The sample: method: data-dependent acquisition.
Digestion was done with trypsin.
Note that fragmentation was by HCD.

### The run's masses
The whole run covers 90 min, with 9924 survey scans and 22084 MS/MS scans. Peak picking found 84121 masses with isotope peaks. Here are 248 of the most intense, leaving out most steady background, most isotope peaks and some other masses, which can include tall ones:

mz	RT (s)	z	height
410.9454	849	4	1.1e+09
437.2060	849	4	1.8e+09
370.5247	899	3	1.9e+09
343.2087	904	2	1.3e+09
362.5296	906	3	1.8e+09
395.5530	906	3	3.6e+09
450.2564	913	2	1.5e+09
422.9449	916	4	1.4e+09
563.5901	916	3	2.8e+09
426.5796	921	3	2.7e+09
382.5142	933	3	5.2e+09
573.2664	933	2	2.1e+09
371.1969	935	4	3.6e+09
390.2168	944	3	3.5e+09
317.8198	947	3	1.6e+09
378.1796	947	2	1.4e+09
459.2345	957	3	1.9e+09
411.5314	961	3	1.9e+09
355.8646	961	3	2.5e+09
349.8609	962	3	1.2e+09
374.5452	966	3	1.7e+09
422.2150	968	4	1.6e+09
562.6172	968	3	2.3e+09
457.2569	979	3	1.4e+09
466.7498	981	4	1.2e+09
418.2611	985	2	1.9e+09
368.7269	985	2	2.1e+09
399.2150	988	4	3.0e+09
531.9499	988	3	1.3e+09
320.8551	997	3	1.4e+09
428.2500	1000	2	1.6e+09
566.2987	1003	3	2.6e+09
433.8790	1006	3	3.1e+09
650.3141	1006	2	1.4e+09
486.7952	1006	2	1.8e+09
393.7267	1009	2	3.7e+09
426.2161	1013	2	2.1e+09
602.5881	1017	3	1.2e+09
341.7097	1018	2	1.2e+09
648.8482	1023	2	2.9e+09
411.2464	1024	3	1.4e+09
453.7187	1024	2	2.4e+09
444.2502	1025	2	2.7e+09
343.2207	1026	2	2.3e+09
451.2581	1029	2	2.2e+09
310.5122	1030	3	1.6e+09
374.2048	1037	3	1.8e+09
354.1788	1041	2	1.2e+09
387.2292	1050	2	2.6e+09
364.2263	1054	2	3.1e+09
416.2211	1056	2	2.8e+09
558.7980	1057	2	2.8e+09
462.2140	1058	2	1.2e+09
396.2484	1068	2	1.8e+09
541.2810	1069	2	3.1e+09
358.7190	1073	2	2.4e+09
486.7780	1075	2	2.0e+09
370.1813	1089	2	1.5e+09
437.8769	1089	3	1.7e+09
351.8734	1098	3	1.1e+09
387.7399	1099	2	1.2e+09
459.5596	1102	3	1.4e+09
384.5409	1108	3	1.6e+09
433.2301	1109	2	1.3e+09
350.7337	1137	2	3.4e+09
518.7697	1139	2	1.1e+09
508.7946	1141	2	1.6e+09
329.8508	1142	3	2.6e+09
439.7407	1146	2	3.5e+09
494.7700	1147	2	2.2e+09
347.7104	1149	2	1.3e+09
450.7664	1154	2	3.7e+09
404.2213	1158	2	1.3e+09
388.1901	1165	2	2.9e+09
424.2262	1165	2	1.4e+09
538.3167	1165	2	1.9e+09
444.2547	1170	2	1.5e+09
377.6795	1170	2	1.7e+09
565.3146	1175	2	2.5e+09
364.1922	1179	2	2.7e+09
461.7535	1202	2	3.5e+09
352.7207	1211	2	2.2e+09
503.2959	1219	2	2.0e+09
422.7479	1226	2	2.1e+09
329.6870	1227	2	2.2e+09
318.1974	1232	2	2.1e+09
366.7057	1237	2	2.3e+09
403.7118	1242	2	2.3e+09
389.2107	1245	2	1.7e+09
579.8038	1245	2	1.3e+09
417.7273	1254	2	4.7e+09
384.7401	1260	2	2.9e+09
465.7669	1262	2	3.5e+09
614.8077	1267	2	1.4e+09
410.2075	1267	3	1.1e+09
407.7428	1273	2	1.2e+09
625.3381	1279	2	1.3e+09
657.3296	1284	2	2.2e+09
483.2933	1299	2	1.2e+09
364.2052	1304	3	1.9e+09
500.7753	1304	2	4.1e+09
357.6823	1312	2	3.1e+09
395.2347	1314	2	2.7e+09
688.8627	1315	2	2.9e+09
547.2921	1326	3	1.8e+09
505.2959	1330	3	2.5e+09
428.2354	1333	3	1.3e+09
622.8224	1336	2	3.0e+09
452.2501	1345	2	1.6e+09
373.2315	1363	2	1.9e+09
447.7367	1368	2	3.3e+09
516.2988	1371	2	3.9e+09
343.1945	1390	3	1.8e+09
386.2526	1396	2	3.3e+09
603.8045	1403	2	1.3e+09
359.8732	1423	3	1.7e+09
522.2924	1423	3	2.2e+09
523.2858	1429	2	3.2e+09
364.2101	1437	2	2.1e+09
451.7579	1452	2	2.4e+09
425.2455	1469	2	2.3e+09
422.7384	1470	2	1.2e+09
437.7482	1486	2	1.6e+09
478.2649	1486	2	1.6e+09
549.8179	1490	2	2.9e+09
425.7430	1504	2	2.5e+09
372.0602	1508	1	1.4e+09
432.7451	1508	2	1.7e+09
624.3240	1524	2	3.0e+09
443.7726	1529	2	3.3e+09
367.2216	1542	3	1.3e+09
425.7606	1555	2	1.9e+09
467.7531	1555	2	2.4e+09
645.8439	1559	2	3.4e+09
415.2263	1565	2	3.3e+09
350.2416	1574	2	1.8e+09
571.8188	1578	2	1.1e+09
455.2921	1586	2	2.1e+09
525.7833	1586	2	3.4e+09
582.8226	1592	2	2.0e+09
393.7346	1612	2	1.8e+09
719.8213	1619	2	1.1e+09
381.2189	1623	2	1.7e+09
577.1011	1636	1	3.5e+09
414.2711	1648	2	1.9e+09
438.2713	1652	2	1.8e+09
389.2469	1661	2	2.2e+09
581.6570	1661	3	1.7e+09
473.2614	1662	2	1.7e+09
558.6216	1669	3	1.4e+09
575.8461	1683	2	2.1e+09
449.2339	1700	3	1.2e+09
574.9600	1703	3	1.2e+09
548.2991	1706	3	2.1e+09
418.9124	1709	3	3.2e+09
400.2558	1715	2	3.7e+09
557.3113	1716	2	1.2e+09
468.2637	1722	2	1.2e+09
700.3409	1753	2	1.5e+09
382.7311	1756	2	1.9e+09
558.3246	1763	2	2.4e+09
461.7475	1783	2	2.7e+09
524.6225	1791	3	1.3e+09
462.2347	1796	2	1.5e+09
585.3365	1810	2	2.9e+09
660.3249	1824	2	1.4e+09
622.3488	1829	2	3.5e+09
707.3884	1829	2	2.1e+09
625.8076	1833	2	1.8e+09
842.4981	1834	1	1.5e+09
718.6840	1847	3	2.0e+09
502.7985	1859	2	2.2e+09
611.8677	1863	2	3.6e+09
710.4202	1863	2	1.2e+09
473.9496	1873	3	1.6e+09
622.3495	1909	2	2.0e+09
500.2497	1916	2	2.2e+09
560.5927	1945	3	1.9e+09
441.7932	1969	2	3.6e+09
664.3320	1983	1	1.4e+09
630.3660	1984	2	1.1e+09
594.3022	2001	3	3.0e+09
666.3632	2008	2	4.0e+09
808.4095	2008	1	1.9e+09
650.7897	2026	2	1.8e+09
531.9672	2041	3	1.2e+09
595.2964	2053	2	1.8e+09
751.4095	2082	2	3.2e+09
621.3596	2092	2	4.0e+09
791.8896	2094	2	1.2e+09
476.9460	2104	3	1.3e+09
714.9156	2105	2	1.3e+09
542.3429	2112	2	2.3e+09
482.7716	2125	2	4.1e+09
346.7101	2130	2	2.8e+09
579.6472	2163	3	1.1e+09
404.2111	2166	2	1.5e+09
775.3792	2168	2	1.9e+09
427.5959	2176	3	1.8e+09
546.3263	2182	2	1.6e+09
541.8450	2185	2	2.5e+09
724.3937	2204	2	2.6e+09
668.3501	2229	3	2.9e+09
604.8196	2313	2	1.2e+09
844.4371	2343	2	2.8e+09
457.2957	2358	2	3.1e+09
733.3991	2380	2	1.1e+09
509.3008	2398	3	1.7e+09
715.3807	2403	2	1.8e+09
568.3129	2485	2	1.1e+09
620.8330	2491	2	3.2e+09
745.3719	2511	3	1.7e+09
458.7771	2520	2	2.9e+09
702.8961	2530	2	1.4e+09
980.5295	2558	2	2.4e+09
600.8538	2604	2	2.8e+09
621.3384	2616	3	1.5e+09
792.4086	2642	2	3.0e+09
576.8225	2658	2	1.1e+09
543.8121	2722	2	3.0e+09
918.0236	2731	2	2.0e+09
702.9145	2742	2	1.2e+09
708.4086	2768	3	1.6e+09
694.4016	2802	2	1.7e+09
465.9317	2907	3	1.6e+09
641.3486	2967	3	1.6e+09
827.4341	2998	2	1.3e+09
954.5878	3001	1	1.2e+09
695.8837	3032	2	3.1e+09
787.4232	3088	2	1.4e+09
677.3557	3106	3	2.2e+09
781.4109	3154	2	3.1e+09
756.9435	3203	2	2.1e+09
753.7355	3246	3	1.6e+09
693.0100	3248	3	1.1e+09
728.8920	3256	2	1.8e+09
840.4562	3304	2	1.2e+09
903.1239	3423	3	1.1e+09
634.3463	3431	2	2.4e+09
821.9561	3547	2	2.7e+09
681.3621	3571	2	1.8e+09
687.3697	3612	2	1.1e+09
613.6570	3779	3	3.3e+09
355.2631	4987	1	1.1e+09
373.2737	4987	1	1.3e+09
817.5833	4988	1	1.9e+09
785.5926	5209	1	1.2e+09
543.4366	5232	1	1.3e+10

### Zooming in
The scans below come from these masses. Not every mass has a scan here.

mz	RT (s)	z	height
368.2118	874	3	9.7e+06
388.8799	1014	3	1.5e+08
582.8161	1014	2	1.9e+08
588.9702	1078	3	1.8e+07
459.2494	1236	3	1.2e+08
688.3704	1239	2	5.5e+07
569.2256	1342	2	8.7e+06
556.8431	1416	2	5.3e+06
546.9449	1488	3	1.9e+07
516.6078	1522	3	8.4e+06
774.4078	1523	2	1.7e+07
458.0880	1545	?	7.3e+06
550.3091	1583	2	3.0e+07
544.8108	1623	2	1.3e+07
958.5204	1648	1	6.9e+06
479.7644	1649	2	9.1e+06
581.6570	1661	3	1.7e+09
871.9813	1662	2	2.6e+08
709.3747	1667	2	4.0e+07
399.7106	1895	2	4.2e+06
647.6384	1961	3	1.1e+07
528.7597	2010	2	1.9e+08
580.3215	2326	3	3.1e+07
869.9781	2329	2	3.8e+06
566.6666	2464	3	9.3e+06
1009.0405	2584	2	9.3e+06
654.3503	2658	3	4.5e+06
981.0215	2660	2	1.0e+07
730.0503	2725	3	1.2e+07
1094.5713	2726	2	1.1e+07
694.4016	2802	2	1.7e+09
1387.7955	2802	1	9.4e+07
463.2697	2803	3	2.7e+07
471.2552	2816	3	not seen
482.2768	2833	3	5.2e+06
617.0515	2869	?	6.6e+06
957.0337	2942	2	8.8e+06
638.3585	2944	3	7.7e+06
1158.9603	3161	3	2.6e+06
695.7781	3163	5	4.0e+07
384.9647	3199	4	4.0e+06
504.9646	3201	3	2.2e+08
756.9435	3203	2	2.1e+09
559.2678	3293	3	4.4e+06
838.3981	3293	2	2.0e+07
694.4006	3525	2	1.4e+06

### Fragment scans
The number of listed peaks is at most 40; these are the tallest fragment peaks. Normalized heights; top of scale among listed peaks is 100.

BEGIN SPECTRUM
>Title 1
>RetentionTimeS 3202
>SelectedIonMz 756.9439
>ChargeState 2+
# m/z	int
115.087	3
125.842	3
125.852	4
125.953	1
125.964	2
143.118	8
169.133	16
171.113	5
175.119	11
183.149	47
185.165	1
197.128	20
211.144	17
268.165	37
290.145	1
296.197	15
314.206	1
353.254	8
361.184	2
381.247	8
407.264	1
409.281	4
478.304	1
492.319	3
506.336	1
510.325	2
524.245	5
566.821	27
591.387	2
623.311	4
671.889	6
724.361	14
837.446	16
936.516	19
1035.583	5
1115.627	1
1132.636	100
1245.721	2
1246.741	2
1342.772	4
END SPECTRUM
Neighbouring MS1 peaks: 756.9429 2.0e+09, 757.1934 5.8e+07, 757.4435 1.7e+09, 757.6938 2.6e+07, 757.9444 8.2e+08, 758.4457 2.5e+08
Assigned peaks: 175.119 (y1) | 290.145 (y2) | 361.184 (y3) | 524.245 (y4) | 623.311 (y5) | 724.361 (y6) | 837.446 (y7) | 936.516 (y8) | 1035.583 (y9) | 1132.636 (y10) | 566.821 (y10²⁺) | 1245.721 (y11) | 1342.772 (y12) | 671.889 (y12²⁺) | 171.113 (b2) | 268.165 (b3) | 381.247 (b4) | 478.304 (b5) | 143.118 (a2) | 353.254 (a4) | 169.133 (PV-CO internal) | 183.149 (LP-CO internal) | 197.128 (PV internal) | 211.144 (LP internal) | 296.197 (PVV internal) | 314.206 (VIT internal) | 407.264 (PIPV internal) | 409.281 (IPVV internal) | 506.336 (PIPVV internal) | 510.325 (PVVIT internal)
Best hit: GLPIPVVITVYADR [almost certain]

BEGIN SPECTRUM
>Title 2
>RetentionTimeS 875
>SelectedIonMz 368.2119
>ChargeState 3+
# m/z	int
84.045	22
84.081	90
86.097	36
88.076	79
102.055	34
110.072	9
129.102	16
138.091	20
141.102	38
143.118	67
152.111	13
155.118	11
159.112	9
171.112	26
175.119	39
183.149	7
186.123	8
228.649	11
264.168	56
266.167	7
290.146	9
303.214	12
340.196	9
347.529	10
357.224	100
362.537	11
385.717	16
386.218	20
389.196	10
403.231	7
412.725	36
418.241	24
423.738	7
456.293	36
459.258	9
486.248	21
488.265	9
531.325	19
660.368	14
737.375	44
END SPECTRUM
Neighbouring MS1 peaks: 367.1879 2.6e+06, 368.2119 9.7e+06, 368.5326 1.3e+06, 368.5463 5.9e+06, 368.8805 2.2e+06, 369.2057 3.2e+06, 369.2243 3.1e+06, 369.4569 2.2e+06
Assigned peaks: 303.214 (y2) | 152.111 (y2²⁺) | 418.241 (y3) | 531.325 (y4) | 266.167 (y4²⁺) | 660.368 (y5) | 423.738 (y7²⁺) | 459.258 (y8²⁺) | 129.102 (y1-H2O) | 362.537 (parent-NH3³⁺) | 84.045 (Imm-E-H2O) | 84.081 (Imm-K-NH3) | 86.097 (Imm-L/I) | 102.055 (Imm-E)
Best hit: K(cam)ASVEIDRK [more likely than not] / (cam)-KASVEIDRK [less likely]

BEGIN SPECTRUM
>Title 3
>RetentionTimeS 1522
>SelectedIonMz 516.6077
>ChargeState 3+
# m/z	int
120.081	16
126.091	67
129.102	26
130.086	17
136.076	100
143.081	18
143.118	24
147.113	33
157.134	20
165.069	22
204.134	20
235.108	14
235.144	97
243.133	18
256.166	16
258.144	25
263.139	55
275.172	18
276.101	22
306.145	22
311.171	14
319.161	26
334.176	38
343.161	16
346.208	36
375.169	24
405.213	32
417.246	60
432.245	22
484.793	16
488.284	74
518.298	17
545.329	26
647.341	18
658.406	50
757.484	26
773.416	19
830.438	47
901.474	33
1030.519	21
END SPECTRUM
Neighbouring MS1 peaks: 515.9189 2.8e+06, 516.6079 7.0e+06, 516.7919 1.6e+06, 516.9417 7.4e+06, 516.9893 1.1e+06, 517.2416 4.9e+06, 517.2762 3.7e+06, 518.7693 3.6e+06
Assigned peaks: 147.113 (y1) | 275.172 (y2) | 346.208 (y3) | 417.246 (y4) | 488.284 (y5) | 773.416 (y7) | 830.438 (y8) | 901.474 (y9) | 1030.519 (y10) | 263.139 (b2) | 334.176 (b3) | 405.213 (b4) | 518.298 (b5) | 647.341 (b6) | 129.102 (y1-H2O) | 130.086 (y1-NH3) | 258.144 (y2-NH3) | 235.144 (a2) | 143.081 (AA internal) | 235.108 (YA internal) | 243.133 (IE internal) | 256.166 (AAI internal) | 306.145 (YAA internal) | 343.161 (GDK(ac) internal) | 126.091 (Imm-K(ac)-NH3) | 136.076 (Imm-Y) | 143.118 (Imm-K(ac))
Best hit: VYAAIEAGDK(ac)AAAQK [highly likely]

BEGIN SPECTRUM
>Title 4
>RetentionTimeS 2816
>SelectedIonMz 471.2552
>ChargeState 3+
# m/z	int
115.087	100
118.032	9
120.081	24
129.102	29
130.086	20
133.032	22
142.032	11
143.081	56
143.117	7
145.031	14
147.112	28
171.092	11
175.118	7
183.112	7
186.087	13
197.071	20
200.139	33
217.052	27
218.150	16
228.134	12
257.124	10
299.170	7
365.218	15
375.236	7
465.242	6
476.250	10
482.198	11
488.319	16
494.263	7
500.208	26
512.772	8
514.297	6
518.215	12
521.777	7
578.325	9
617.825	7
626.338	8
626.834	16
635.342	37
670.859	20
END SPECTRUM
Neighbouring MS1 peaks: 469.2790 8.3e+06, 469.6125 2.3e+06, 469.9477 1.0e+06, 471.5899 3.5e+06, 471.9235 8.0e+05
Assigned peaks: 147.112 (y1) | 218.150 (y2) | 365.218 (y3) | 183.112 (y3²⁺) | 518.215 (y4) | 521.777 (y9²⁺) | 578.325 (y10²⁺) | 635.342 (y11²⁺) | 670.859 (y12²⁺) | 143.081 (b2) | 257.124 (b3) | 129.102 (y1-H2O) | 130.086 (y1-NH3) | 200.139 (y2-H2O) | 500.208 (y4-H2O) | 512.772 (y9-H2O²⁺) | 626.338 (y11-H2O²⁺) | 626.834 (y11-NH3²⁺) | 115.087 (a2) | 186.087 (AN internal) | 228.134 (NI internal) | 299.170 (ANI internal) | 120.081 (Imm-F)
Best hit: AANIIGIQIEFAK with an aluminium ion in place of three protons (+23.958 Da) (unlocalised) [highly likely]

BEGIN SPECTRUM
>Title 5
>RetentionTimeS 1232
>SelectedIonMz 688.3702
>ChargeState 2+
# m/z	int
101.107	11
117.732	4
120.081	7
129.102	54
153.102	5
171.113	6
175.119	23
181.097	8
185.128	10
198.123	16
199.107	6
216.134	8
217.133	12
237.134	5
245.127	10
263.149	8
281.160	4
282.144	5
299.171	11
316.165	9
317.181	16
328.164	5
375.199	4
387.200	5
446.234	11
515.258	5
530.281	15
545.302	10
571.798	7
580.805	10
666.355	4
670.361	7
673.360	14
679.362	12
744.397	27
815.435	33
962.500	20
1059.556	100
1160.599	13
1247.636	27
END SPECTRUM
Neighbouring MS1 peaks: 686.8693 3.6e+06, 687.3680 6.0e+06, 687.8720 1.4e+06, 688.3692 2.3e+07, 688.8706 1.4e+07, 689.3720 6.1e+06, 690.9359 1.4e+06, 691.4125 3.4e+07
Assigned peaks: 175.119 (y1) | 375.199 (y3) | 446.234 (y4) | 545.302 (y5) | 673.360 (y6) | 744.397 (y7) | 815.435 (y8) | 962.500 (y9) | 1059.556 (y10) | 530.281 (y10²⁺) | 1160.599 (y11) | 580.805 (y11²⁺) | 1247.636 (y12) | 216.134 (b2) | 317.181 (b3) | 571.798 (y11-H2O²⁺) | 198.123 (b2-H2O) | 199.107 (b2-NH3) | 299.171 (b3-H2O) | 101.107 (a1) | 679.362 (parent-H2O²⁺) | 171.113 (VA internal) | 217.133 (PF-CO internal) | 245.127 (PF internal) | 316.165 (PFA internal) | 387.200 (PFAA internal) | 515.258 (PFAAQ internal) | 120.081 (Imm-F)
Best hit: KSTPFAAQVAAER [almost certain]

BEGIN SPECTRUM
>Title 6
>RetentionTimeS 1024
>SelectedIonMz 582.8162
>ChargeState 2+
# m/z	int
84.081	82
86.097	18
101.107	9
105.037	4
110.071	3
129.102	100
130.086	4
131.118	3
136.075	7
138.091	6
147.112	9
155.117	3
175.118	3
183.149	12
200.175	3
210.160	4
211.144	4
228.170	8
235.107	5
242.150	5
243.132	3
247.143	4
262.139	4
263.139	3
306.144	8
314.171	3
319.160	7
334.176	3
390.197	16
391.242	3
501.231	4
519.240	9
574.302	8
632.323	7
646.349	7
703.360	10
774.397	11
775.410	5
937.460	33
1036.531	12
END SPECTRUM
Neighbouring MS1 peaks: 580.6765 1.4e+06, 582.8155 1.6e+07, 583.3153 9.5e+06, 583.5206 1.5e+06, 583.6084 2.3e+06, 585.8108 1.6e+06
Assigned peaks: 147.112 (y1) | 262.139 (y2) | 319.160 (y3) | 390.197 (y4) | 519.240 (y5) | 632.323 (y6) | 703.360 (y7) | 774.397 (y8) | 937.460 (y9) | 1036.531 (y10) | 228.170 (b2) | 129.102 (y1-H2O) | 130.086 (y1-NH3) | 501.231 (y5-H2O) | 210.160 (b2-H2O) | 211.144 (b2-NH3) | 101.107 (a1) | 200.175 (a2) | 574.302 (parent-NH3²⁺) | 235.107 (YA internal) | 243.132 (IE internal) | 263.139 (VY internal) | 306.144 (YAA internal) | 314.171 (AIE internal) | 334.176 (VYA internal) | 84.081 (Imm-K-NH3) | 86.097 (Imm-L/I) | 136.075 (Imm-Y)
Best hit: KVYAAIEAGDK [almost certain]

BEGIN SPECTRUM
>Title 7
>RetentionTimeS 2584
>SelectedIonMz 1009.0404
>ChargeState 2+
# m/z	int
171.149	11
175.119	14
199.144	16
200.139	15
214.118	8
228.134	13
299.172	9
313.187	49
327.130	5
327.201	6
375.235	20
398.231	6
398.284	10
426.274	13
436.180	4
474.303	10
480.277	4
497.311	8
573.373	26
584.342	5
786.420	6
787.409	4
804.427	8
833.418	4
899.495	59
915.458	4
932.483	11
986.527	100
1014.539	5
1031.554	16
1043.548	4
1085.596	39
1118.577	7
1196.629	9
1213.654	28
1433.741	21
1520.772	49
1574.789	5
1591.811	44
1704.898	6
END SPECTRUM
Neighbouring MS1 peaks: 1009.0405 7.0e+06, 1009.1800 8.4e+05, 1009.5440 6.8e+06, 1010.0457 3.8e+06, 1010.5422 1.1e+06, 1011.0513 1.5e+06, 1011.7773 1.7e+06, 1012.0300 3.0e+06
Assigned peaks: none made
Best hit: no peptide assigned

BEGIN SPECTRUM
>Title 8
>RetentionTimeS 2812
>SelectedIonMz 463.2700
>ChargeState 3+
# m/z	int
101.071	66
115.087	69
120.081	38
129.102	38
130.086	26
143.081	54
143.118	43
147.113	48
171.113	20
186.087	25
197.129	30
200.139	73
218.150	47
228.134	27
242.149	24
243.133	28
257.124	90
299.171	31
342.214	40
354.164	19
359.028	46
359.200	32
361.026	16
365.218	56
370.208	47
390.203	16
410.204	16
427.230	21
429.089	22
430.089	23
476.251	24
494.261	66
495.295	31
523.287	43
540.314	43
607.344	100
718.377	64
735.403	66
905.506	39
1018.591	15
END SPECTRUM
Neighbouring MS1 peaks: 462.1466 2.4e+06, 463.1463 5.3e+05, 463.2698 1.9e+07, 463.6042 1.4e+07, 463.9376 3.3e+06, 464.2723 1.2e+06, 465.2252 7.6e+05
Against scan 4, this peptide measures about 23.96 Da lighter. Recurring here: that scan's b2, b3, y1, y2 and y3. Shifted by that mass: that scan's y4 to 494.261.
Assigned peaks: 147.113 (y1) | 218.150 (y2) | 365.218 (y3) | 494.261 (y4) | 607.344 (y5) | 735.403 (y6) | 905.506 (y8) | 1018.591 (y9) | 143.081 (b2) | 257.124 (b3) | 370.208 (b4) | 540.314 (b6) | 129.102 (y1-H2O) | 130.086 (y1-NH3) | 200.139 (y2-H2O) | 476.251 (y4-H2O) | 718.377 (y6-NH3) | 359.200 (y6-H2O²⁺) | 523.287 (b6-NH3) | 115.087 (a2) | 342.214 (a4) | 143.118 (IG-CO internal) | 171.113 (IG internal) | 186.087 (AN internal) | 228.134 (NI internal) | 242.149 (IQ internal) | 243.133 (IE internal) | 299.171 (ANI internal) | 390.203 (IEF internal) | 101.071 (Imm-Q) | 120.081 (Imm-F)
Best hit: AANIIGIQIEFAK [almost certain]

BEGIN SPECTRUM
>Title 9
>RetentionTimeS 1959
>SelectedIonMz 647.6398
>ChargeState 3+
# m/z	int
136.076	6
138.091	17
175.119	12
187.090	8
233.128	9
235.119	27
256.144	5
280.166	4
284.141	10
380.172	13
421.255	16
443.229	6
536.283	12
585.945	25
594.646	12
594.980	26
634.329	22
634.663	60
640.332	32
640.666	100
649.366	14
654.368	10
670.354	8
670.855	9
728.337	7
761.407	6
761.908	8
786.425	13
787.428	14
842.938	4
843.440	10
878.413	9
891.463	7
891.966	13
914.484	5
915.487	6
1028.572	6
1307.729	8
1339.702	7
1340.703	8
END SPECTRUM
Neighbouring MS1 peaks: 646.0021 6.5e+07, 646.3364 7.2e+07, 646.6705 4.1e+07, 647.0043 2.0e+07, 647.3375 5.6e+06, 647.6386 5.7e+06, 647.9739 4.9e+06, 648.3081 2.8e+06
Assigned peaks: 175.119 (y1) | 878.413 (y14²⁺) | 585.945 (y14³⁺) | 728.337 (y12-NH3²⁺)
Best hit: ANPWQQFAETHNK(ac)GDR [less likely]

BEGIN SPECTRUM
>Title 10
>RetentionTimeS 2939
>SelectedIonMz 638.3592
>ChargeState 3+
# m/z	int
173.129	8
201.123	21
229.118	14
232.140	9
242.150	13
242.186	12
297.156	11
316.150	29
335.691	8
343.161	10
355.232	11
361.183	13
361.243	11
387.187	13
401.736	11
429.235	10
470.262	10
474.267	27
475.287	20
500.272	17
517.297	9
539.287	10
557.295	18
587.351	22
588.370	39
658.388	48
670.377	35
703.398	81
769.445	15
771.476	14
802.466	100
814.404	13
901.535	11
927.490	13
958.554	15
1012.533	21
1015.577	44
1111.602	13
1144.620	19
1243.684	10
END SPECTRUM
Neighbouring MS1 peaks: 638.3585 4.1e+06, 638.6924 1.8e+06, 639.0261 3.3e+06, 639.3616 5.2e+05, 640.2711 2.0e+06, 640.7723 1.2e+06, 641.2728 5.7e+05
Assigned peaks: 361.243 (y3) | 475.287 (y4) | 588.370 (y5) | 703.398 (y6) | 802.466 (y7) | 401.736 (y7²⁺) | 901.535 (y8) | 958.554 (y9) | 1015.577 (y10) | 1144.620 (y11) | 1243.684 (y12) | 201.123 (b2) | 316.150 (b3) | 429.235 (b4) | 500.272 (b5) | 670.377 (b6) | 335.691 (b6²⁺) | 769.445 (b7) | 1012.533 (b10) | 1111.602 (b11) | 242.186 (y2-H2O) | 173.129 (a2) | 229.118 (DL internal) | 242.150 (AK(ac) internal) | 343.161 (DLN internal) | 355.232 (LAK(ac) internal) | 387.187 (SDLA internal) | 470.262 (DLAK(ac) internal)
Best hit: LSDLAK(ac)VEGGVVDLNTLK [highly likely]

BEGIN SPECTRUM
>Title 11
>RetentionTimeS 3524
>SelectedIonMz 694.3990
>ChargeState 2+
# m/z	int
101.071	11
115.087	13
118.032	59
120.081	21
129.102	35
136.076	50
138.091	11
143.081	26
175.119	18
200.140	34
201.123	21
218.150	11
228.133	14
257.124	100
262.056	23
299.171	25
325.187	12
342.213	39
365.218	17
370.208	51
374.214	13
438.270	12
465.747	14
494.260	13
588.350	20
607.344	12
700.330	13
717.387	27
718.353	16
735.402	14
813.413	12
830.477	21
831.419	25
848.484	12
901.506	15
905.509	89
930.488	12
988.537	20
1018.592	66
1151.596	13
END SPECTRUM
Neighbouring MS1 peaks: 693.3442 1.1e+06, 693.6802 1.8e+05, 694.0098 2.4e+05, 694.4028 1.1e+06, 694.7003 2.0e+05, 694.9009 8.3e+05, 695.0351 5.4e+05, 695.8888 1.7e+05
Same neutral mass as scan 8, at another charge, but 12 min later. Recurring here: that scan's b4, y2, y3, y4, y5, y6, y8 and y9.
Assigned peaks: 218.150 (y2) | 365.218 (y3) | 494.260 (y4) | 607.344 (y5) | 735.402 (y6) | 848.484 (y7) | 905.509 (y8) | 1018.592 (y9) | 143.081 (b2) | 257.124 (b3) | 370.208 (b4) | 129.102 (y1-H2O) | 200.140 (y2-H2O) | 201.123 (y2-NH3) | 717.387 (y6-H2O) | 830.477 (y7-H2O) | 115.087 (a2) | 342.213 (a4) | 228.133 (NI internal) | 299.171 (ANI internal) | 101.071 (Imm-Q) | 120.081 (Imm-F)
Best hit: AANIIGIQIEFAK [almost certain]

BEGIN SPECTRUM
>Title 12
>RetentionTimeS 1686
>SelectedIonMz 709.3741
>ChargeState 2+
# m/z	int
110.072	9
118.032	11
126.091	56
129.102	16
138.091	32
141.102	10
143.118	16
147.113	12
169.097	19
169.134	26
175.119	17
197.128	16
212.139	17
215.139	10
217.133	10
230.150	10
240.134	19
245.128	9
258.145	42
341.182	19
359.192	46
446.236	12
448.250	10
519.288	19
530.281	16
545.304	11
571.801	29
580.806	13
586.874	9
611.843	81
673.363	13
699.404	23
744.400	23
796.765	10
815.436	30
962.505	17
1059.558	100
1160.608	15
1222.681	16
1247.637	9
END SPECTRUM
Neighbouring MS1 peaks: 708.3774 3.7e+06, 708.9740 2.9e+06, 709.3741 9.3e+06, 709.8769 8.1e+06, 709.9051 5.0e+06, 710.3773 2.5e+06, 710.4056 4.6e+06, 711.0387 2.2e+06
Against scan 5, the neutral mass is about 42.01 Da heavier. The peaks in common include that scan's y7, y8, y9, y10, y10²⁺, y11, y11²⁺ and y12. Shifted by that mass: that scan's b2 to 258.145, b3 to 359.192.
Assigned peaks: 175.119 (y1) | 446.236 (y4) | 545.304 (y5) | 673.363 (y6) | 744.400 (y7) | 815.436 (y8) | 962.505 (y9) | 1059.558 (y10) | 530.281 (y10²⁺) | 1160.608 (y11) | 580.806 (y11²⁺) | 1247.637 (y12) | 258.145 (b2) | 359.192 (b3) | 571.801 (y11-H2O²⁺) | 240.134 (b2-H2O) | 341.182 (b3-H2O) | 143.118 (a1) | 230.150 (a2) | 217.133 (PF-CO internal) | 245.128 (PF internal) | 126.091 (Imm-K(ac)-NH3)
Best hit: K(ac)STPFAAQVAAER [highly likely]

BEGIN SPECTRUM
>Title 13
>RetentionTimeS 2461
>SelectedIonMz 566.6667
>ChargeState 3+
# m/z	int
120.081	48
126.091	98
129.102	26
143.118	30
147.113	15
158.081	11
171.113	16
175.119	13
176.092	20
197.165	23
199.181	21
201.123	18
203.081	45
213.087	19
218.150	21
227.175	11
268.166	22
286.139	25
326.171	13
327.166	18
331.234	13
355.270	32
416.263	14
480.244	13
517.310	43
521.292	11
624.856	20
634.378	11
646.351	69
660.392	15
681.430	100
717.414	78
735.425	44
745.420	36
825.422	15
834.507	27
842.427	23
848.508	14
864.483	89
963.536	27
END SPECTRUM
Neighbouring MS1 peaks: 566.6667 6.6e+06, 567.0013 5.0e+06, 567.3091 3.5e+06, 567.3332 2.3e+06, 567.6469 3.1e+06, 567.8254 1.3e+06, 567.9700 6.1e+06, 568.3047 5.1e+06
Assigned peaks: 147.113 (y1) | 218.150 (y2) | 331.234 (y3) | 660.392 (y6) | 717.414 (y7) | 864.483 (y8) | 355.270 (b3) | 834.507 (b7) | 129.102 (y1-H2O) | 201.123 (y2-NH3) | 326.171 (LPD internal) | 480.244 (PDPK(ac) internal) | 120.081 (Imm-F) | 126.091 (Imm-K(ac)-NH3) | 143.118 (Imm-K(ac))
Best hit: KILPDPK(ac)FGSELLAK [highly likely]

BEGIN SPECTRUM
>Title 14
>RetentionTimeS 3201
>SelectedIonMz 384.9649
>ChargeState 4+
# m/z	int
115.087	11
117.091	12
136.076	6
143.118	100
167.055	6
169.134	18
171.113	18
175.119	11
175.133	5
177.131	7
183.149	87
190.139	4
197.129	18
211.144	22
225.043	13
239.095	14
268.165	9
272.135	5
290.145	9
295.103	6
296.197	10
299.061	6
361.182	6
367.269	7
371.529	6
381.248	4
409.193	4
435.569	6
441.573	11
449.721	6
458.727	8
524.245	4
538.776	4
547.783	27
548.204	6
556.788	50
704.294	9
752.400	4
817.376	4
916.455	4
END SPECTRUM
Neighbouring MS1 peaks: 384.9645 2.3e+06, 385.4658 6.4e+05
Assigned peaks: none made
Best hit: unidentified

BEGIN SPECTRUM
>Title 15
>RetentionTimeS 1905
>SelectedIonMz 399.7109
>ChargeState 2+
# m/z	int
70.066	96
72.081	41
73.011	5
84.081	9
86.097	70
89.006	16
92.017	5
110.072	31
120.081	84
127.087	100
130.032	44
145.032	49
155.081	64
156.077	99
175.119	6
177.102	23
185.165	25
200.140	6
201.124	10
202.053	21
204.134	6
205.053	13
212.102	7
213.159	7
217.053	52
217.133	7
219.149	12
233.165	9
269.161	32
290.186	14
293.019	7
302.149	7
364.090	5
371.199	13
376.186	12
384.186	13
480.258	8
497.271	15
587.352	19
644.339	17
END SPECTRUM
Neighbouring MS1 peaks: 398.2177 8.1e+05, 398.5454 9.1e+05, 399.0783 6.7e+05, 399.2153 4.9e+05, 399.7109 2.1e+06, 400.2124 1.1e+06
Assigned peaks: 156.077 (y1) | 269.161 (y2) | 384.186 (y3) | 497.271 (y4) | 644.339 (y5) | 371.199 (y6²⁺) | 155.081 (b2) | 302.149 (b3) | 127.087 (a2) | 376.186 (FID internal) | 70.066 (Imm-P) | 86.097 (Imm-L/I) | 110.072 (Imm-H) | 120.081 (Imm-F)
Best hit: GPFIDLH [almost certain]

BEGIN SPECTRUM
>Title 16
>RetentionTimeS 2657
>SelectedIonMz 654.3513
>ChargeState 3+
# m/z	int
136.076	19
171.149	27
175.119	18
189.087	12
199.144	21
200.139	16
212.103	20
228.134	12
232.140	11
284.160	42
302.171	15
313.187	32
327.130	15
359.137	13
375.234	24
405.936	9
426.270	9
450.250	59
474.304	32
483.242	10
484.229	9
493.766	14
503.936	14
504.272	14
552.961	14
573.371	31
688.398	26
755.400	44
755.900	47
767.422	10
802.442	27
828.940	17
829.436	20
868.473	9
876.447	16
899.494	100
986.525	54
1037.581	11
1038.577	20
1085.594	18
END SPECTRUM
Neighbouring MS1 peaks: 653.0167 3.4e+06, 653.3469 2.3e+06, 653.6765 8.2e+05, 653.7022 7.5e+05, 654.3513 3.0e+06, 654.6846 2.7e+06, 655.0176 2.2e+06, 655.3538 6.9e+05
Assigned peaks: 175.119 (y1) | 375.234 (y3) | 474.304 (y4) | 573.371 (y5) | 688.398 (y6) | 802.442 (y7) | 899.494 (y8) | 450.250 (y8²⁺) | 986.525 (y9) | 493.766 (y9²⁺) | 1085.594 (y10) | 199.144 (b2) | 313.187 (b3) | 426.270 (b4) | 876.447 (b8) | 171.149 (a2) | 200.139 (NI-CO internal) | 212.103 (PN internal) | 228.134 (NI internal) | 284.160 (VSP internal) | 327.130 (PND internal) | 136.076 (Imm-Y)
Best hit: VVNIASYQ(deam)VSPNDVVSIR [highly likely]

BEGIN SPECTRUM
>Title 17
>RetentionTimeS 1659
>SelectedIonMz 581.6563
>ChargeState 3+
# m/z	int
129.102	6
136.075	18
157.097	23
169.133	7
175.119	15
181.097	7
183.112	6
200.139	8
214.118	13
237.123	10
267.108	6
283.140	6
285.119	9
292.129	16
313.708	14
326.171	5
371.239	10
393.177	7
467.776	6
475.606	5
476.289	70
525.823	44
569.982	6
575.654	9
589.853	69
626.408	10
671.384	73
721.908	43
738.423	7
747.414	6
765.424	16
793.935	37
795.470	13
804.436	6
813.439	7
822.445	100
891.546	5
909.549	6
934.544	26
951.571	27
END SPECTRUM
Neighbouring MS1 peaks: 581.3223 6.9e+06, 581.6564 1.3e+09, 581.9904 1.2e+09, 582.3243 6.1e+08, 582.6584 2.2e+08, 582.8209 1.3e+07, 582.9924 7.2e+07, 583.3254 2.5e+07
Assigned peaks: 175.119 (y1) | 371.239 (y3) | 626.408 (y5) | 313.708 (y5²⁺) | 951.571 (y8) | 476.289 (y8²⁺) | 525.823 (y9²⁺) | 589.853 (y10²⁺) | 671.384 (y11²⁺) | 721.908 (y12²⁺) | 765.424 (y13²⁺) | 793.935 (y14²⁺) | 822.445 (y15²⁺) | 157.097 (b2) | 214.118 (b3) | 738.423 (y6-NH3) | 934.544 (y8-NH3) | 467.776 (y8-NH3²⁺) | 813.439 (y15-H2O²⁺) | 283.140 (b4-H2O) | 129.102 (a2) | 575.654 (parent-H2O³⁺) | 292.129 (YQ internal) | 326.171 (PVE internal) | 393.177 (TYQ internal) | 136.075 (Imm-Y)
Best hit: VGGSTYQVPVEVRPVR [almost certain]

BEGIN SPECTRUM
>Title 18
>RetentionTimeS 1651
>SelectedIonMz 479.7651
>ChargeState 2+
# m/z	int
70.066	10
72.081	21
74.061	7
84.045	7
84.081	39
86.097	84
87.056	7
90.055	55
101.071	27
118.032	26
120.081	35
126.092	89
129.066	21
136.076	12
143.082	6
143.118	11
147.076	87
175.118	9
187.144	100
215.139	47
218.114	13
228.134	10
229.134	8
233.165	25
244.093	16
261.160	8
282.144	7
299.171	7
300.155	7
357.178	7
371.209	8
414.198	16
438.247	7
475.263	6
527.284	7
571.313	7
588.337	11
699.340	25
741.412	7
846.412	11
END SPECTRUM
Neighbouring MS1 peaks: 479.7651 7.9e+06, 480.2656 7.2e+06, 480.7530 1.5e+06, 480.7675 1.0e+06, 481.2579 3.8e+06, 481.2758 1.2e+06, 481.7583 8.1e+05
Assigned peaks: 90.055 (y1) | 147.076 (y2) | 218.114 (y3) | 215.139 (b2) | 571.313 (b5) | 741.412 (b6) | 371.209 (b6²⁺) | 129.066 (y2-H2O) | 74.061 (a1) | 187.144 (a2) | 228.134 (LN internal) | 244.093 (NE internal) | 282.144 (EK(ac)-H2O internal) | 299.171 (K(ac)AG internal) | 300.155 (EK(ac) internal) | 357.178 (LNE internal) | 414.198 (NEK(ac) internal) | 527.284 (LNEK(ac) internal) | 84.045 (Imm-E-H2O) | 86.097 (Imm-L/I) | 87.056 (Imm-N) | 126.092 (Imm-K(ac)-NH3) | 143.118 (Imm-K(ac))
Best hit: TLLNEK(ac)AGA [highly likely]

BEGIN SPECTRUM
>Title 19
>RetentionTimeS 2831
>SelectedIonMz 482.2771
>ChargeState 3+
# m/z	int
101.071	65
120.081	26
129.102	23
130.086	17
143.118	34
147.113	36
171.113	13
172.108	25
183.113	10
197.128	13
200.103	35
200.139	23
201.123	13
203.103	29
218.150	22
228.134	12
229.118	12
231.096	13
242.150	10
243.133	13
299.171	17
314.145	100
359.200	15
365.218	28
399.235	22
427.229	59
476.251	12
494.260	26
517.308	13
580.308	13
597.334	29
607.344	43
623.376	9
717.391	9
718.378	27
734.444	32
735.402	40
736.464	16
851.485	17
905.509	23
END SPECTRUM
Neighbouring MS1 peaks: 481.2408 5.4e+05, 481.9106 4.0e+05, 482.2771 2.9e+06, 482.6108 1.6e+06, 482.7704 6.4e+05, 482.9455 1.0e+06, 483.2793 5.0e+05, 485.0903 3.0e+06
Relative to scan 8, the neutral mass is about 57.02 Da heavier. Recurring here: that scan's y1, y2, y3, y4, y5, y6 and y8. Shifted by that mass: scan 8's b2 to 200.103, b3 to 314.145, b4 to 427.229, b6 to 597.334.
Assigned peaks: 147.113 (y1) | 218.150 (y2) | 365.218 (y3) | 183.113 (y3²⁺) | 494.260 (y4) | 607.344 (y5) | 735.402 (y6) | 905.509 (y8) | 200.103 (b2) | 314.145 (b3) | 427.229 (b4) | 597.334 (b6) | 129.102 (y1-H2O) | 130.086 (y1-NH3) | 200.139 (y2-H2O) | 201.123 (y2-NH3) | 476.251 (y4-H2O) | 717.391 (y6-H2O) | 718.378 (y6-NH3) | 359.200 (y6-H2O²⁺) | 580.308 (b6-NH3) | 101.071 (a1) | 172.108 (a2) | 399.235 (a4) | 143.118 (IG-CO internal) | 171.113 (IG internal) | 228.134 (NI internal) | 242.150 (IQ internal) | 243.133 (IE internal) | 299.171 (ANI internal) | 120.081 (Imm-F)
Best hit: (cam)-AANIIGIQIEFAK [more likely than not]

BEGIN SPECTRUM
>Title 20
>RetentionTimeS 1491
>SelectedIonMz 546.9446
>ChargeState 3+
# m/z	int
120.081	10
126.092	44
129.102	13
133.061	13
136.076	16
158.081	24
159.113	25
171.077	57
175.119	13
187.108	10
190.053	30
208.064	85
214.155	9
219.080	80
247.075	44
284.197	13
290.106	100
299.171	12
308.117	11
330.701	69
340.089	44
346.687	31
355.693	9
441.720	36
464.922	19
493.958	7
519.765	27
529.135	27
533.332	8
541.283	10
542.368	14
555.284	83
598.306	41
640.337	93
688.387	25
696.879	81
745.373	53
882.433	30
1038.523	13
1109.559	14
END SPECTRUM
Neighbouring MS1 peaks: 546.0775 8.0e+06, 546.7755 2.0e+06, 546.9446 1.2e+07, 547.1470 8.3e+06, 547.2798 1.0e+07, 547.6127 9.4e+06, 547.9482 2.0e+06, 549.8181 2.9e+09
Assigned peaks: 175.119 (y1) | 541.283 (y4) | 598.306 (y5) | 745.373 (y6) | 882.433 (y7) | 441.720 (y7²⁺) | 1038.523 (y9) | 519.765 (y9²⁺) | 1109.559 (y10) | 555.284 (y10²⁺) | 640.337 (y11²⁺) | 696.879 (y12²⁺) | 464.922 (y12³⁺) | 247.075 (b2) | 219.080 (a2) | 284.197 (LK(ac) internal) | 299.171 (K(ac)AG internal) | 120.081 (Imm-F) | 126.092 (Imm-K(ac)-NH3)
Best hit: DMLK(ac)AGVHFGHQTR [highly likely]

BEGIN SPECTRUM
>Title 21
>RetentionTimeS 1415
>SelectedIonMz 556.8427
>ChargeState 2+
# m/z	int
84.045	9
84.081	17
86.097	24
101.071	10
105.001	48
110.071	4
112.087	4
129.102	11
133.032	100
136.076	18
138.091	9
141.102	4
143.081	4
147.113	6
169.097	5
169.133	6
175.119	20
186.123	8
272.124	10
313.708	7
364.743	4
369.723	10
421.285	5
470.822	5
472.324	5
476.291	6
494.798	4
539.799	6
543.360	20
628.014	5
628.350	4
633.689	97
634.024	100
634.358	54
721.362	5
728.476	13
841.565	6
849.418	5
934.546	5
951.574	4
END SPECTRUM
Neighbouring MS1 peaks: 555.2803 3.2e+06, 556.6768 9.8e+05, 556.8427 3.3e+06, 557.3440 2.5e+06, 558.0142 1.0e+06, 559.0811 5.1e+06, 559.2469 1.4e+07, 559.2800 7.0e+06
Assigned peaks: 175.119 (y1) | 472.324 (y4) | 543.360 (y5) | 728.476 (y6) | 364.743 (y6²⁺) | 841.565 (y7) | 421.285 (y7²⁺) | 470.822 (y8²⁺) | 272.124 (b3) | 86.097 (Imm-L/I) | 112.087 (Imm-R-NH3)
Best hit: GDVLK(cam)AVVVR [highly likely]

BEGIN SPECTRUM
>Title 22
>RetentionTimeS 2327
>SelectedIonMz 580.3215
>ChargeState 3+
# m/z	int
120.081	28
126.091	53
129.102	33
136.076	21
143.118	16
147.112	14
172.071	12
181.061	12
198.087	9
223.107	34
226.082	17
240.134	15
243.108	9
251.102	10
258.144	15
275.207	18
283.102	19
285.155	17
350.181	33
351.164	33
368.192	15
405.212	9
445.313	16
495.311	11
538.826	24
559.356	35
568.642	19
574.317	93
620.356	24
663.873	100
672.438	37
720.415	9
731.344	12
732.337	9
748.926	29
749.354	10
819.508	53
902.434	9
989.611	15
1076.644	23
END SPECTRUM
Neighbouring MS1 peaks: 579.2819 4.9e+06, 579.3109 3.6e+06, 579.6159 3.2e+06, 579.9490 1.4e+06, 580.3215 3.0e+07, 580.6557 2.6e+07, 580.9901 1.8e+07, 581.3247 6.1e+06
Assigned peaks: 147.112 (y1) | 275.207 (y2) | 445.313 (y4) | 559.356 (y5) | 672.438 (y6) | 819.508 (y7) | 989.611 (y8) | 495.311 (y8²⁺) | 1076.644 (y9) | 538.826 (y9²⁺) | 620.356 (y10²⁺) | 663.873 (y11²⁺) | 720.415 (y12²⁺) | 748.926 (y13²⁺) | 243.108 (b2) | 129.102 (y1-H2O) | 226.082 (b2-NH3) | 283.102 (b3-NH3) | 902.434 (b8-H2O) | 574.317 (parent-H2O³⁺) | 172.071 (NG internal) | 223.107 (SY-CO internal) | 240.134 (SK(ac)-H2O internal) | 251.102 (SY internal) | 258.144 (SK(ac) internal) | 285.155 (NGI internal) | 405.212 (SK(ac)F internal) | 120.081 (Imm-F) | 126.091 (Imm-K(ac)-NH3) | 136.076 (Imm-Y) | 143.118 (Imm-K(ac))
Best hit: QNGISYSK(ac)FINGLKK [highly likely]

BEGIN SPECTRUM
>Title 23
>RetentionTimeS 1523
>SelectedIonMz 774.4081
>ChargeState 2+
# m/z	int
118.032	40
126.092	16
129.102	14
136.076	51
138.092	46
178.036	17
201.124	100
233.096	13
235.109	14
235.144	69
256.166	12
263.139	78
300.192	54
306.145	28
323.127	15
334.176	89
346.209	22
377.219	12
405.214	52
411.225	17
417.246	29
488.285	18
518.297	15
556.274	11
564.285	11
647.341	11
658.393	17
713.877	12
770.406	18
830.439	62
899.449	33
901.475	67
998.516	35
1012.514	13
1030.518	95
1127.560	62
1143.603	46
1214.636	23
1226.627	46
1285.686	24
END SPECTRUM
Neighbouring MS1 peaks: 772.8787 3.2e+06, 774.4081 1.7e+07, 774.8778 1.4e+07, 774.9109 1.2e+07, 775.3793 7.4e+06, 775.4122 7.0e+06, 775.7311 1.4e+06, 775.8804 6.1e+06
The same neutral mass as scan 3, at another charge and at about the same time. The peaks in common include scan 3's b5, b6, y3, y4, y5, y8, y9 and y10.
Assigned peaks: 346.209 (y3) | 417.246 (y4) | 488.285 (y5) | 658.393 (y6) | 830.439 (y8) | 901.475 (y9) | 1030.518 (y10) | 1143.603 (y11) | 1214.636 (y12) | 1285.686 (y13) | 263.139 (b2) | 334.176 (b3) | 405.214 (b4) | 518.297 (b5) | 647.341 (b6) | 129.102 (y1-H2O) | 1012.514 (y10-H2O) | 235.144 (a2) | 377.219 (a4) | 235.109 (YA internal) | 256.166 (AAI internal) | 306.145 (YAA internal) | 126.092 (Imm-K(ac)-NH3) | 136.076 (Imm-Y)
Best hit: VYAAIEAGDK(ac)AAAQK [highly likely]

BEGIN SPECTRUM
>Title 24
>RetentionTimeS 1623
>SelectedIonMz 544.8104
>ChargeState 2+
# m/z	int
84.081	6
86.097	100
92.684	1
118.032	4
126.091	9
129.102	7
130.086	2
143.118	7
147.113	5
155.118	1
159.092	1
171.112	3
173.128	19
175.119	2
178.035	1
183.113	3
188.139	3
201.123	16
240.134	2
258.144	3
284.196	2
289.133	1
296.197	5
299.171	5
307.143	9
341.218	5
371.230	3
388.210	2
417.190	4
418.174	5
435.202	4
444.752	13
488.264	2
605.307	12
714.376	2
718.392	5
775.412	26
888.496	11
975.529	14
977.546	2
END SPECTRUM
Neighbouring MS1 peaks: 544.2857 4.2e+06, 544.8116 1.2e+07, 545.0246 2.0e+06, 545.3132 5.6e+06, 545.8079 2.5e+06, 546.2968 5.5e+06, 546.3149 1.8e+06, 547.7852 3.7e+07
Assigned peaks: 147.113 (y1) | 307.143 (y2) | 435.202 (y3) | 605.307 (y4) | 718.392 (y5) | 775.412 (y6) | 388.210 (y6²⁺) | 888.496 (y7) | 444.752 (y7²⁺) | 975.529 (y8) | 488.264 (y8²⁺) | 201.123 (b2) | 371.230 (b4) | 129.102 (y1-H2O) | 130.086 (y1-NH3) | 289.133 (y2-H2O) | 417.190 (y3-H2O) | 418.174 (y3-NH3) | 183.113 (b2-H2O) | 296.197 (b3-H2O) | 173.128 (a2) | 171.112 (LG internal) | 240.134 (SLG-H2O internal) | 258.144 (SLG internal) | 284.196 (LK(ac) internal) | 299.171 (K(ac)Q internal) | 341.218 (GLK(ac) internal) | 84.081 (Imm-K-NH3) | 86.097 (Imm-L/I) | 126.091 (Imm-K(ac)-NH3) | 143.118 (Imm-K(ac))
Best hit: ISLGLK(ac)QC(cam)K [about even] / ISLGIK(ac)QC(cam)K [about even]

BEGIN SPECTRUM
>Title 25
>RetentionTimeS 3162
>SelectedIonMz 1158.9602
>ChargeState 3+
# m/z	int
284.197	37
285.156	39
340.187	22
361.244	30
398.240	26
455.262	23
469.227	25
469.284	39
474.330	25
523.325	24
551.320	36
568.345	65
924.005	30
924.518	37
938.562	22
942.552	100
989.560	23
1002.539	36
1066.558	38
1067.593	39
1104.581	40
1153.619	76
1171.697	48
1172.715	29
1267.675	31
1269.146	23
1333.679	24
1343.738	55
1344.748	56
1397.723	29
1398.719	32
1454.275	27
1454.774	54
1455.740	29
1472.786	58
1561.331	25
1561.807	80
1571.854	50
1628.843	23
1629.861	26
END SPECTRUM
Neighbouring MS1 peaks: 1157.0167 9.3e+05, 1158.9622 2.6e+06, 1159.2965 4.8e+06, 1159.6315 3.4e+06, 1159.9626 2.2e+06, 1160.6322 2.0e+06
Assigned peaks: 361.244 (y3) | 474.330 (y4) | 942.552 (y8) | 1171.697 (y10) | 1343.738 (y12) | 1472.786 (y13) | 1571.854 (y14) | 924.005 (y16²⁺) | 1269.146 (y22²⁺) | 1333.679 (y23²⁺) | 1397.723 (y24²⁺) | 1454.275 (y25²⁺) | 284.197 (b3) | 469.284 (b5) | 568.345 (b6) | 938.562 (b9) | 1067.593 (b10) | 1628.843 (b15) | 1066.558 (b19²⁺) | 1454.774 (y13-H2O) | 1455.740 (y13-NH3) | 551.320 (b6-NH3) | 285.156 (ANV internal) | 340.187 (PEL internal) | 398.240 (IANV internal) | 469.227 (PELE internal) | 1344.748 (y12 13C)
Best hit: VAIANVLKEEGFIEDFKVEGDTKPELELTLK [almost certain]

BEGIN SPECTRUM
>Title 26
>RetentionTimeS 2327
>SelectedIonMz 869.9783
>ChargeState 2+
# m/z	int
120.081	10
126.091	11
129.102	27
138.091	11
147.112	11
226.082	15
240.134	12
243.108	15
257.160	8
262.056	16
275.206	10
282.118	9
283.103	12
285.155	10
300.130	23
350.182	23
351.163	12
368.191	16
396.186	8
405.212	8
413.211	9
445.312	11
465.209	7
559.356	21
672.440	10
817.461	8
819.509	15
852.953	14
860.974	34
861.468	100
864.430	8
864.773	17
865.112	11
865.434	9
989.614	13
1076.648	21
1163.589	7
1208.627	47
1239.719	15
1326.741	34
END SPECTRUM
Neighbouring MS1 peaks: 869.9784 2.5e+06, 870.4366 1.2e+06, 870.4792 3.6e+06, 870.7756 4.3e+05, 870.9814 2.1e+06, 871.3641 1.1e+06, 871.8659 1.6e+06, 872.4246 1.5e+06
The same neutral mass as scan 22, in a different charge state and at about the same time. Recurring here: scan 22's y1, y2, y4, y5, y6, y7, y8 and y9.
Assigned peaks: 147.112 (y1) | 275.206 (y2) | 445.312 (y4) | 559.356 (y5) | 672.440 (y6) | 819.509 (y7) | 989.614 (y8) | 1076.648 (y9) | 1239.719 (y10) | 1326.741 (y11) | 243.108 (b2) | 300.130 (b3) | 413.211 (b4) | 129.102 (y1-H2O) | 226.082 (b2-NH3) | 282.118 (b3-H2O) | 283.103 (b3-NH3) | 396.186 (b4-NH3) | 860.974 (parent-H2O²⁺) | 861.468 (parent-NH3²⁺) | 285.155 (NGI internal) | 405.212 (SK(ac)F internal) | 120.081 (Imm-F) | 126.091 (Imm-K(ac)-NH3)
Best hit: QNGISYSK(ac)FINGLKK [highly likely]

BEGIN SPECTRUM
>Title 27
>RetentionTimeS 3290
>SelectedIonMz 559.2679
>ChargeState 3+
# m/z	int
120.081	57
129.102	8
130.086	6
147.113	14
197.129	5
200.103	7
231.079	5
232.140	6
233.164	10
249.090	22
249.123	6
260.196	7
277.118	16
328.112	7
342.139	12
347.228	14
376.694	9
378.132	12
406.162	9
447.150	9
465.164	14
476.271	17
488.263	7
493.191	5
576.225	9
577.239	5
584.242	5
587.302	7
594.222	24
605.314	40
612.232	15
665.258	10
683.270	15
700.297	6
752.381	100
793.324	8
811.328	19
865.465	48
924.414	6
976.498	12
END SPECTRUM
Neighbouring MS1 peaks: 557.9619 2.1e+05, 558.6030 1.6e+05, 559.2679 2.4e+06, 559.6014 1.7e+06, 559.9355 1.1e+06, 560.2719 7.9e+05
Assigned peaks: 147.113 (y1) | 260.196 (y2) | 347.228 (y3) | 476.271 (y4) | 605.314 (y5) | 752.381 (y6) | 376.694 (y6²⁺) | 865.465 (y7) | 249.090 (b2) | 378.132 (b3) | 465.164 (b4) | 612.232 (b5) | 683.270 (b6) | 811.328 (b7) | 924.414 (b8) | 129.102 (y1-H2O) | 130.086 (y1-NH3) | 587.302 (y5-H2O) | 976.498 (y8-NH3) | 488.263 (y8-H2O²⁺) | 231.079 (b2-H2O) | 447.150 (b4-H2O) | 594.222 (b5-H2O) | 665.258 (b6-H2O) | 793.324 (b7-H2O) | 584.242 (a5) | 200.103 (AQ internal) | 249.123 (FE-CO internal) | 277.118 (FE internal) | 406.162 (FEE internal) | 493.191 (FEES internal) | 120.081 (Imm-F)
Best hit: M(ox)TESFAQLFEESLK [almost certain]

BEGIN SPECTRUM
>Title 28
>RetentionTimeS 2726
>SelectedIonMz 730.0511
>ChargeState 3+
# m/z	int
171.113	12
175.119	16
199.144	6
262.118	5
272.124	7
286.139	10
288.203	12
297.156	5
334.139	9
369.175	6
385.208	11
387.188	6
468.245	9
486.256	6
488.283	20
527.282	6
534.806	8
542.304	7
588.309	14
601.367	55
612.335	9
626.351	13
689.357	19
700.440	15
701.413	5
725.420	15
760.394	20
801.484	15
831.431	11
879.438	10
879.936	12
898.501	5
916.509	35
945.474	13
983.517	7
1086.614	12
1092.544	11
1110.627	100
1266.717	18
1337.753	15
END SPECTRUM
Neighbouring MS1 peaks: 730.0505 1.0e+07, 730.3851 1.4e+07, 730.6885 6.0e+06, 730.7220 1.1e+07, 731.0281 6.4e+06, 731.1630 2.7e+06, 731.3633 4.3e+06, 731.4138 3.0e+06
Assigned peaks: 175.119 (y1) | 588.309 (y5) | 689.357 (y6) | 760.394 (y7) | 831.431 (y8) | 945.474 (y9) | 1092.544 (y10) | 272.124 (b3) | 385.208 (b4) | 612.335 (b6) | 983.517 (b10)
Best hit: EAAIQVSNVAIFNAATGK(ac)ADR [highly likely]

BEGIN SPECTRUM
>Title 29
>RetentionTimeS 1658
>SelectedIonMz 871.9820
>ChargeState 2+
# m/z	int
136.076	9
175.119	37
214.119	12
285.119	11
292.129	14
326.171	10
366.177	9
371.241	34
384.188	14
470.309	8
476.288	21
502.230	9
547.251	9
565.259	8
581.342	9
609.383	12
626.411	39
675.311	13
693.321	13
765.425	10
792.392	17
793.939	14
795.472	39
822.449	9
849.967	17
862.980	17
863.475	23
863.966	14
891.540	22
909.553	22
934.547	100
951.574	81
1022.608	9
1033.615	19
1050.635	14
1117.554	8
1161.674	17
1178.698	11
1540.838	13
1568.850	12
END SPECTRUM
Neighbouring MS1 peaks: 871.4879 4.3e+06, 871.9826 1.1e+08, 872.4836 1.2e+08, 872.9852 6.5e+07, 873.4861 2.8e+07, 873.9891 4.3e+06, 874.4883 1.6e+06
The same neutral mass as scan 17, at another charge and at about the same time. The peaks in common include that scan's y1, y3, y5, y8, y8²⁺, y13²⁺, y14²⁺ and y15²⁺.
Assigned peaks: 175.119 (y1) | 371.241 (y3) | 626.411 (y5) | 951.574 (y8) | 476.288 (y8²⁺) | 1050.635 (y9) | 1178.698 (y10) | 765.425 (y13²⁺) | 793.939 (y14²⁺) | 822.449 (y15²⁺) | 214.119 (b3) | 565.259 (b6) | 693.321 (b7) | 792.392 (b8) | 1117.554 (b11) | 1568.850 (b15) | 609.383 (y5-NH3) | 934.547 (y8-NH3) | 1033.615 (y9-NH3) | 1161.674 (y10-NH3) | 581.342 (y10-NH3²⁺) | 384.188 (b5-H2O) | 547.251 (b6-H2O) | 675.311 (b7-H2O) | 862.980 (parent-H2O²⁺) | 863.475 (parent-NH3²⁺) | 292.129 (YQ internal) | 326.171 (PVE internal) | 136.076 (Imm-Y)
Best hit: VGGSTYQVPVEVRPVR [almost certain]

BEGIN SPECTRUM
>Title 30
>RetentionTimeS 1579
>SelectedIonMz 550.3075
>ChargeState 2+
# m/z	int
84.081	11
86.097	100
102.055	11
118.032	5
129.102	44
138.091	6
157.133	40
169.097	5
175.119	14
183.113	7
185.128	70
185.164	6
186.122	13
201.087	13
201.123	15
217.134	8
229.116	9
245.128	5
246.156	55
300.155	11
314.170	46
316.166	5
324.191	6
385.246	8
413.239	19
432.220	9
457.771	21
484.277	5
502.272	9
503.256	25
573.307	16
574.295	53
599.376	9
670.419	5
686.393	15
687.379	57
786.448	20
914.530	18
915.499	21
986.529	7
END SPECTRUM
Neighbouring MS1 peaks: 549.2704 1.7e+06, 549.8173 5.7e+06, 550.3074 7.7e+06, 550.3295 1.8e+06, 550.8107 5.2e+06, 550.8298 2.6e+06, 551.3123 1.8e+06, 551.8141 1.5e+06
Assigned peaks: 175.119 (y1) | 246.156 (y2) | 432.220 (y4) | 503.256 (y5) | 574.295 (y6) | 687.379 (y7) | 786.448 (y8) | 986.529 (y10) | 185.128 (b2) | 314.170 (b3) | 413.239 (b4) | 157.133 (a2) | 385.246 (a4) | 201.087 (AE internal) | 300.155 (AEV internal) | 86.097 (Imm-L/I) | 102.055 (Imm-E)
Best hit: LAEVLAAAN(deam)AR [almost certain]

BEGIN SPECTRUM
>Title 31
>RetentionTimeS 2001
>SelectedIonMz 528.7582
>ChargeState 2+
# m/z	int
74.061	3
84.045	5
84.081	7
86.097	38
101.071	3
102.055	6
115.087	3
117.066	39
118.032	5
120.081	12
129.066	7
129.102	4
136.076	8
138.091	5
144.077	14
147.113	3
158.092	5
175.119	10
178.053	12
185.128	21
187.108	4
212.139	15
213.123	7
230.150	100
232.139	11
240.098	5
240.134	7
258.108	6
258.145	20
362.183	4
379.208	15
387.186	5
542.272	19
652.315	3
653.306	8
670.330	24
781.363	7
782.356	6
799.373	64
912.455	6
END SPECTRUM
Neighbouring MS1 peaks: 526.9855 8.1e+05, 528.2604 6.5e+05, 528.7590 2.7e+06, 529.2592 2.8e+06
Assigned peaks: 175.119 (y1) | 232.139 (y2) | 379.208 (y3) | 542.272 (y4) | 670.330 (y5) | 799.373 (y6) | 912.455 (y7) | 258.145 (b2) | 387.186 (b3) | 158.092 (y1-NH3) | 362.183 (y3-NH3) | 653.306 (y5-NH3) | 781.363 (y6-H2O) | 240.134 (b2-H2O) | 117.066 (a1) | 230.150 (a2) | 240.098 (EQ-H2O internal) | 258.108 (EQ internal) | 84.045 (Imm-E-H2O) | 86.097 (Imm-L/I) | 101.071 (Imm-Q) | 102.055 (Imm-E) | 120.081 (Imm-F) | 136.076 (Imm-Y)
Best hit: (cam)-SLEQYFGR [more likely than not]

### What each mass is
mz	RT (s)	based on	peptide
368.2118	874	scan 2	K(cam)ASVEIDRK (uncertain)
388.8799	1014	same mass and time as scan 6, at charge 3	KVYAAIEAGDK
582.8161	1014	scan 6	KVYAAIEAGDK
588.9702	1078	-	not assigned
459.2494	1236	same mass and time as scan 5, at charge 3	KSTPFAAQVAAER
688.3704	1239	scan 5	KSTPFAAQVAAER
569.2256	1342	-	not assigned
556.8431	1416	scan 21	GDVLK(cam)AVVVR
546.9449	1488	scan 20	DMLK(ac)AGVHFGHQTR
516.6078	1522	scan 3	VYAAIEAGDK(ac)AAAQK
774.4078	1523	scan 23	VYAAIEAGDK(ac)AAAQK
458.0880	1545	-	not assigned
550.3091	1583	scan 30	LAEVLAAAN(deam)AR
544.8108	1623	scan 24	ISLGLK(ac)QC(cam)K (I or L uncertain)
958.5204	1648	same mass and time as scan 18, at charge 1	TLLNEK(ac)AGA
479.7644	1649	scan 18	TLLNEK(ac)AGA
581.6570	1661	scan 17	VGGSTYQVPVEVRPVR
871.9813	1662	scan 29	VGGSTYQVPVEVRPVR
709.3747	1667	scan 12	K(ac)STPFAAQVAAER
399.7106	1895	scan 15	GPFIDLH
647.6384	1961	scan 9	ANPWQQFAETHNK(ac)GDR (only a guess)
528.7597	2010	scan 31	(cam)-SLEQYFGR (uncertain)
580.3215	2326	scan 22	QNGISYSK(ac)FINGLKK
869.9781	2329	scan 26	QNGISYSK(ac)FINGLKK
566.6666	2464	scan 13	KILPDPK(ac)FGSELLAK
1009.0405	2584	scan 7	not assigned
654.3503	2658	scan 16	VVNIASYQ(deam)VSPNDVVSIR
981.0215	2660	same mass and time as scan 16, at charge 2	VVNIASYQ(deam)VSPNDVVSIR
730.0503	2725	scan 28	EAAIQVSNVAIFNAATGK(ac)ADR
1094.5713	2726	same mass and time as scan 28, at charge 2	EAAIQVSNVAIFNAATGK(ac)ADR
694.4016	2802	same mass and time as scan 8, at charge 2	AANIIGIQIEFAK
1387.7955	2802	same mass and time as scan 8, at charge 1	AANIIGIQIEFAK
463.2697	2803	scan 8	AANIIGIQIEFAK
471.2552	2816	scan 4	AANIIGIQIEFAK, carrying an aluminium ion in place of three protons (+23.958 Da) at an undetermined site
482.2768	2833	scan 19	(cam)-AANIIGIQIEFAK (uncertain)
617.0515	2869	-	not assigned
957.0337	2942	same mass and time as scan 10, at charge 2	LSDLAK(ac)VEGGVVDLNTLK
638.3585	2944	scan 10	LSDLAK(ac)VEGGVVDLNTLK
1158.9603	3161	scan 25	VAIANVLKEEGFIEDFKVEGDTKPELELTLK
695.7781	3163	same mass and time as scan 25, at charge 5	VAIANVLKEEGFIEDFKVEGDTKPELELTLK
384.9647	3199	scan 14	not assigned
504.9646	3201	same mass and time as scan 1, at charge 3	GLPIPVVITVYADR
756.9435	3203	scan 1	GLPIPVVITVYADR
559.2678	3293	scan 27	M(ox)TESFAQLFEESLK
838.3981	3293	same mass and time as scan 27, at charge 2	M(ox)TESFAQLFEESLK
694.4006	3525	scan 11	AANIIGIQIEFAK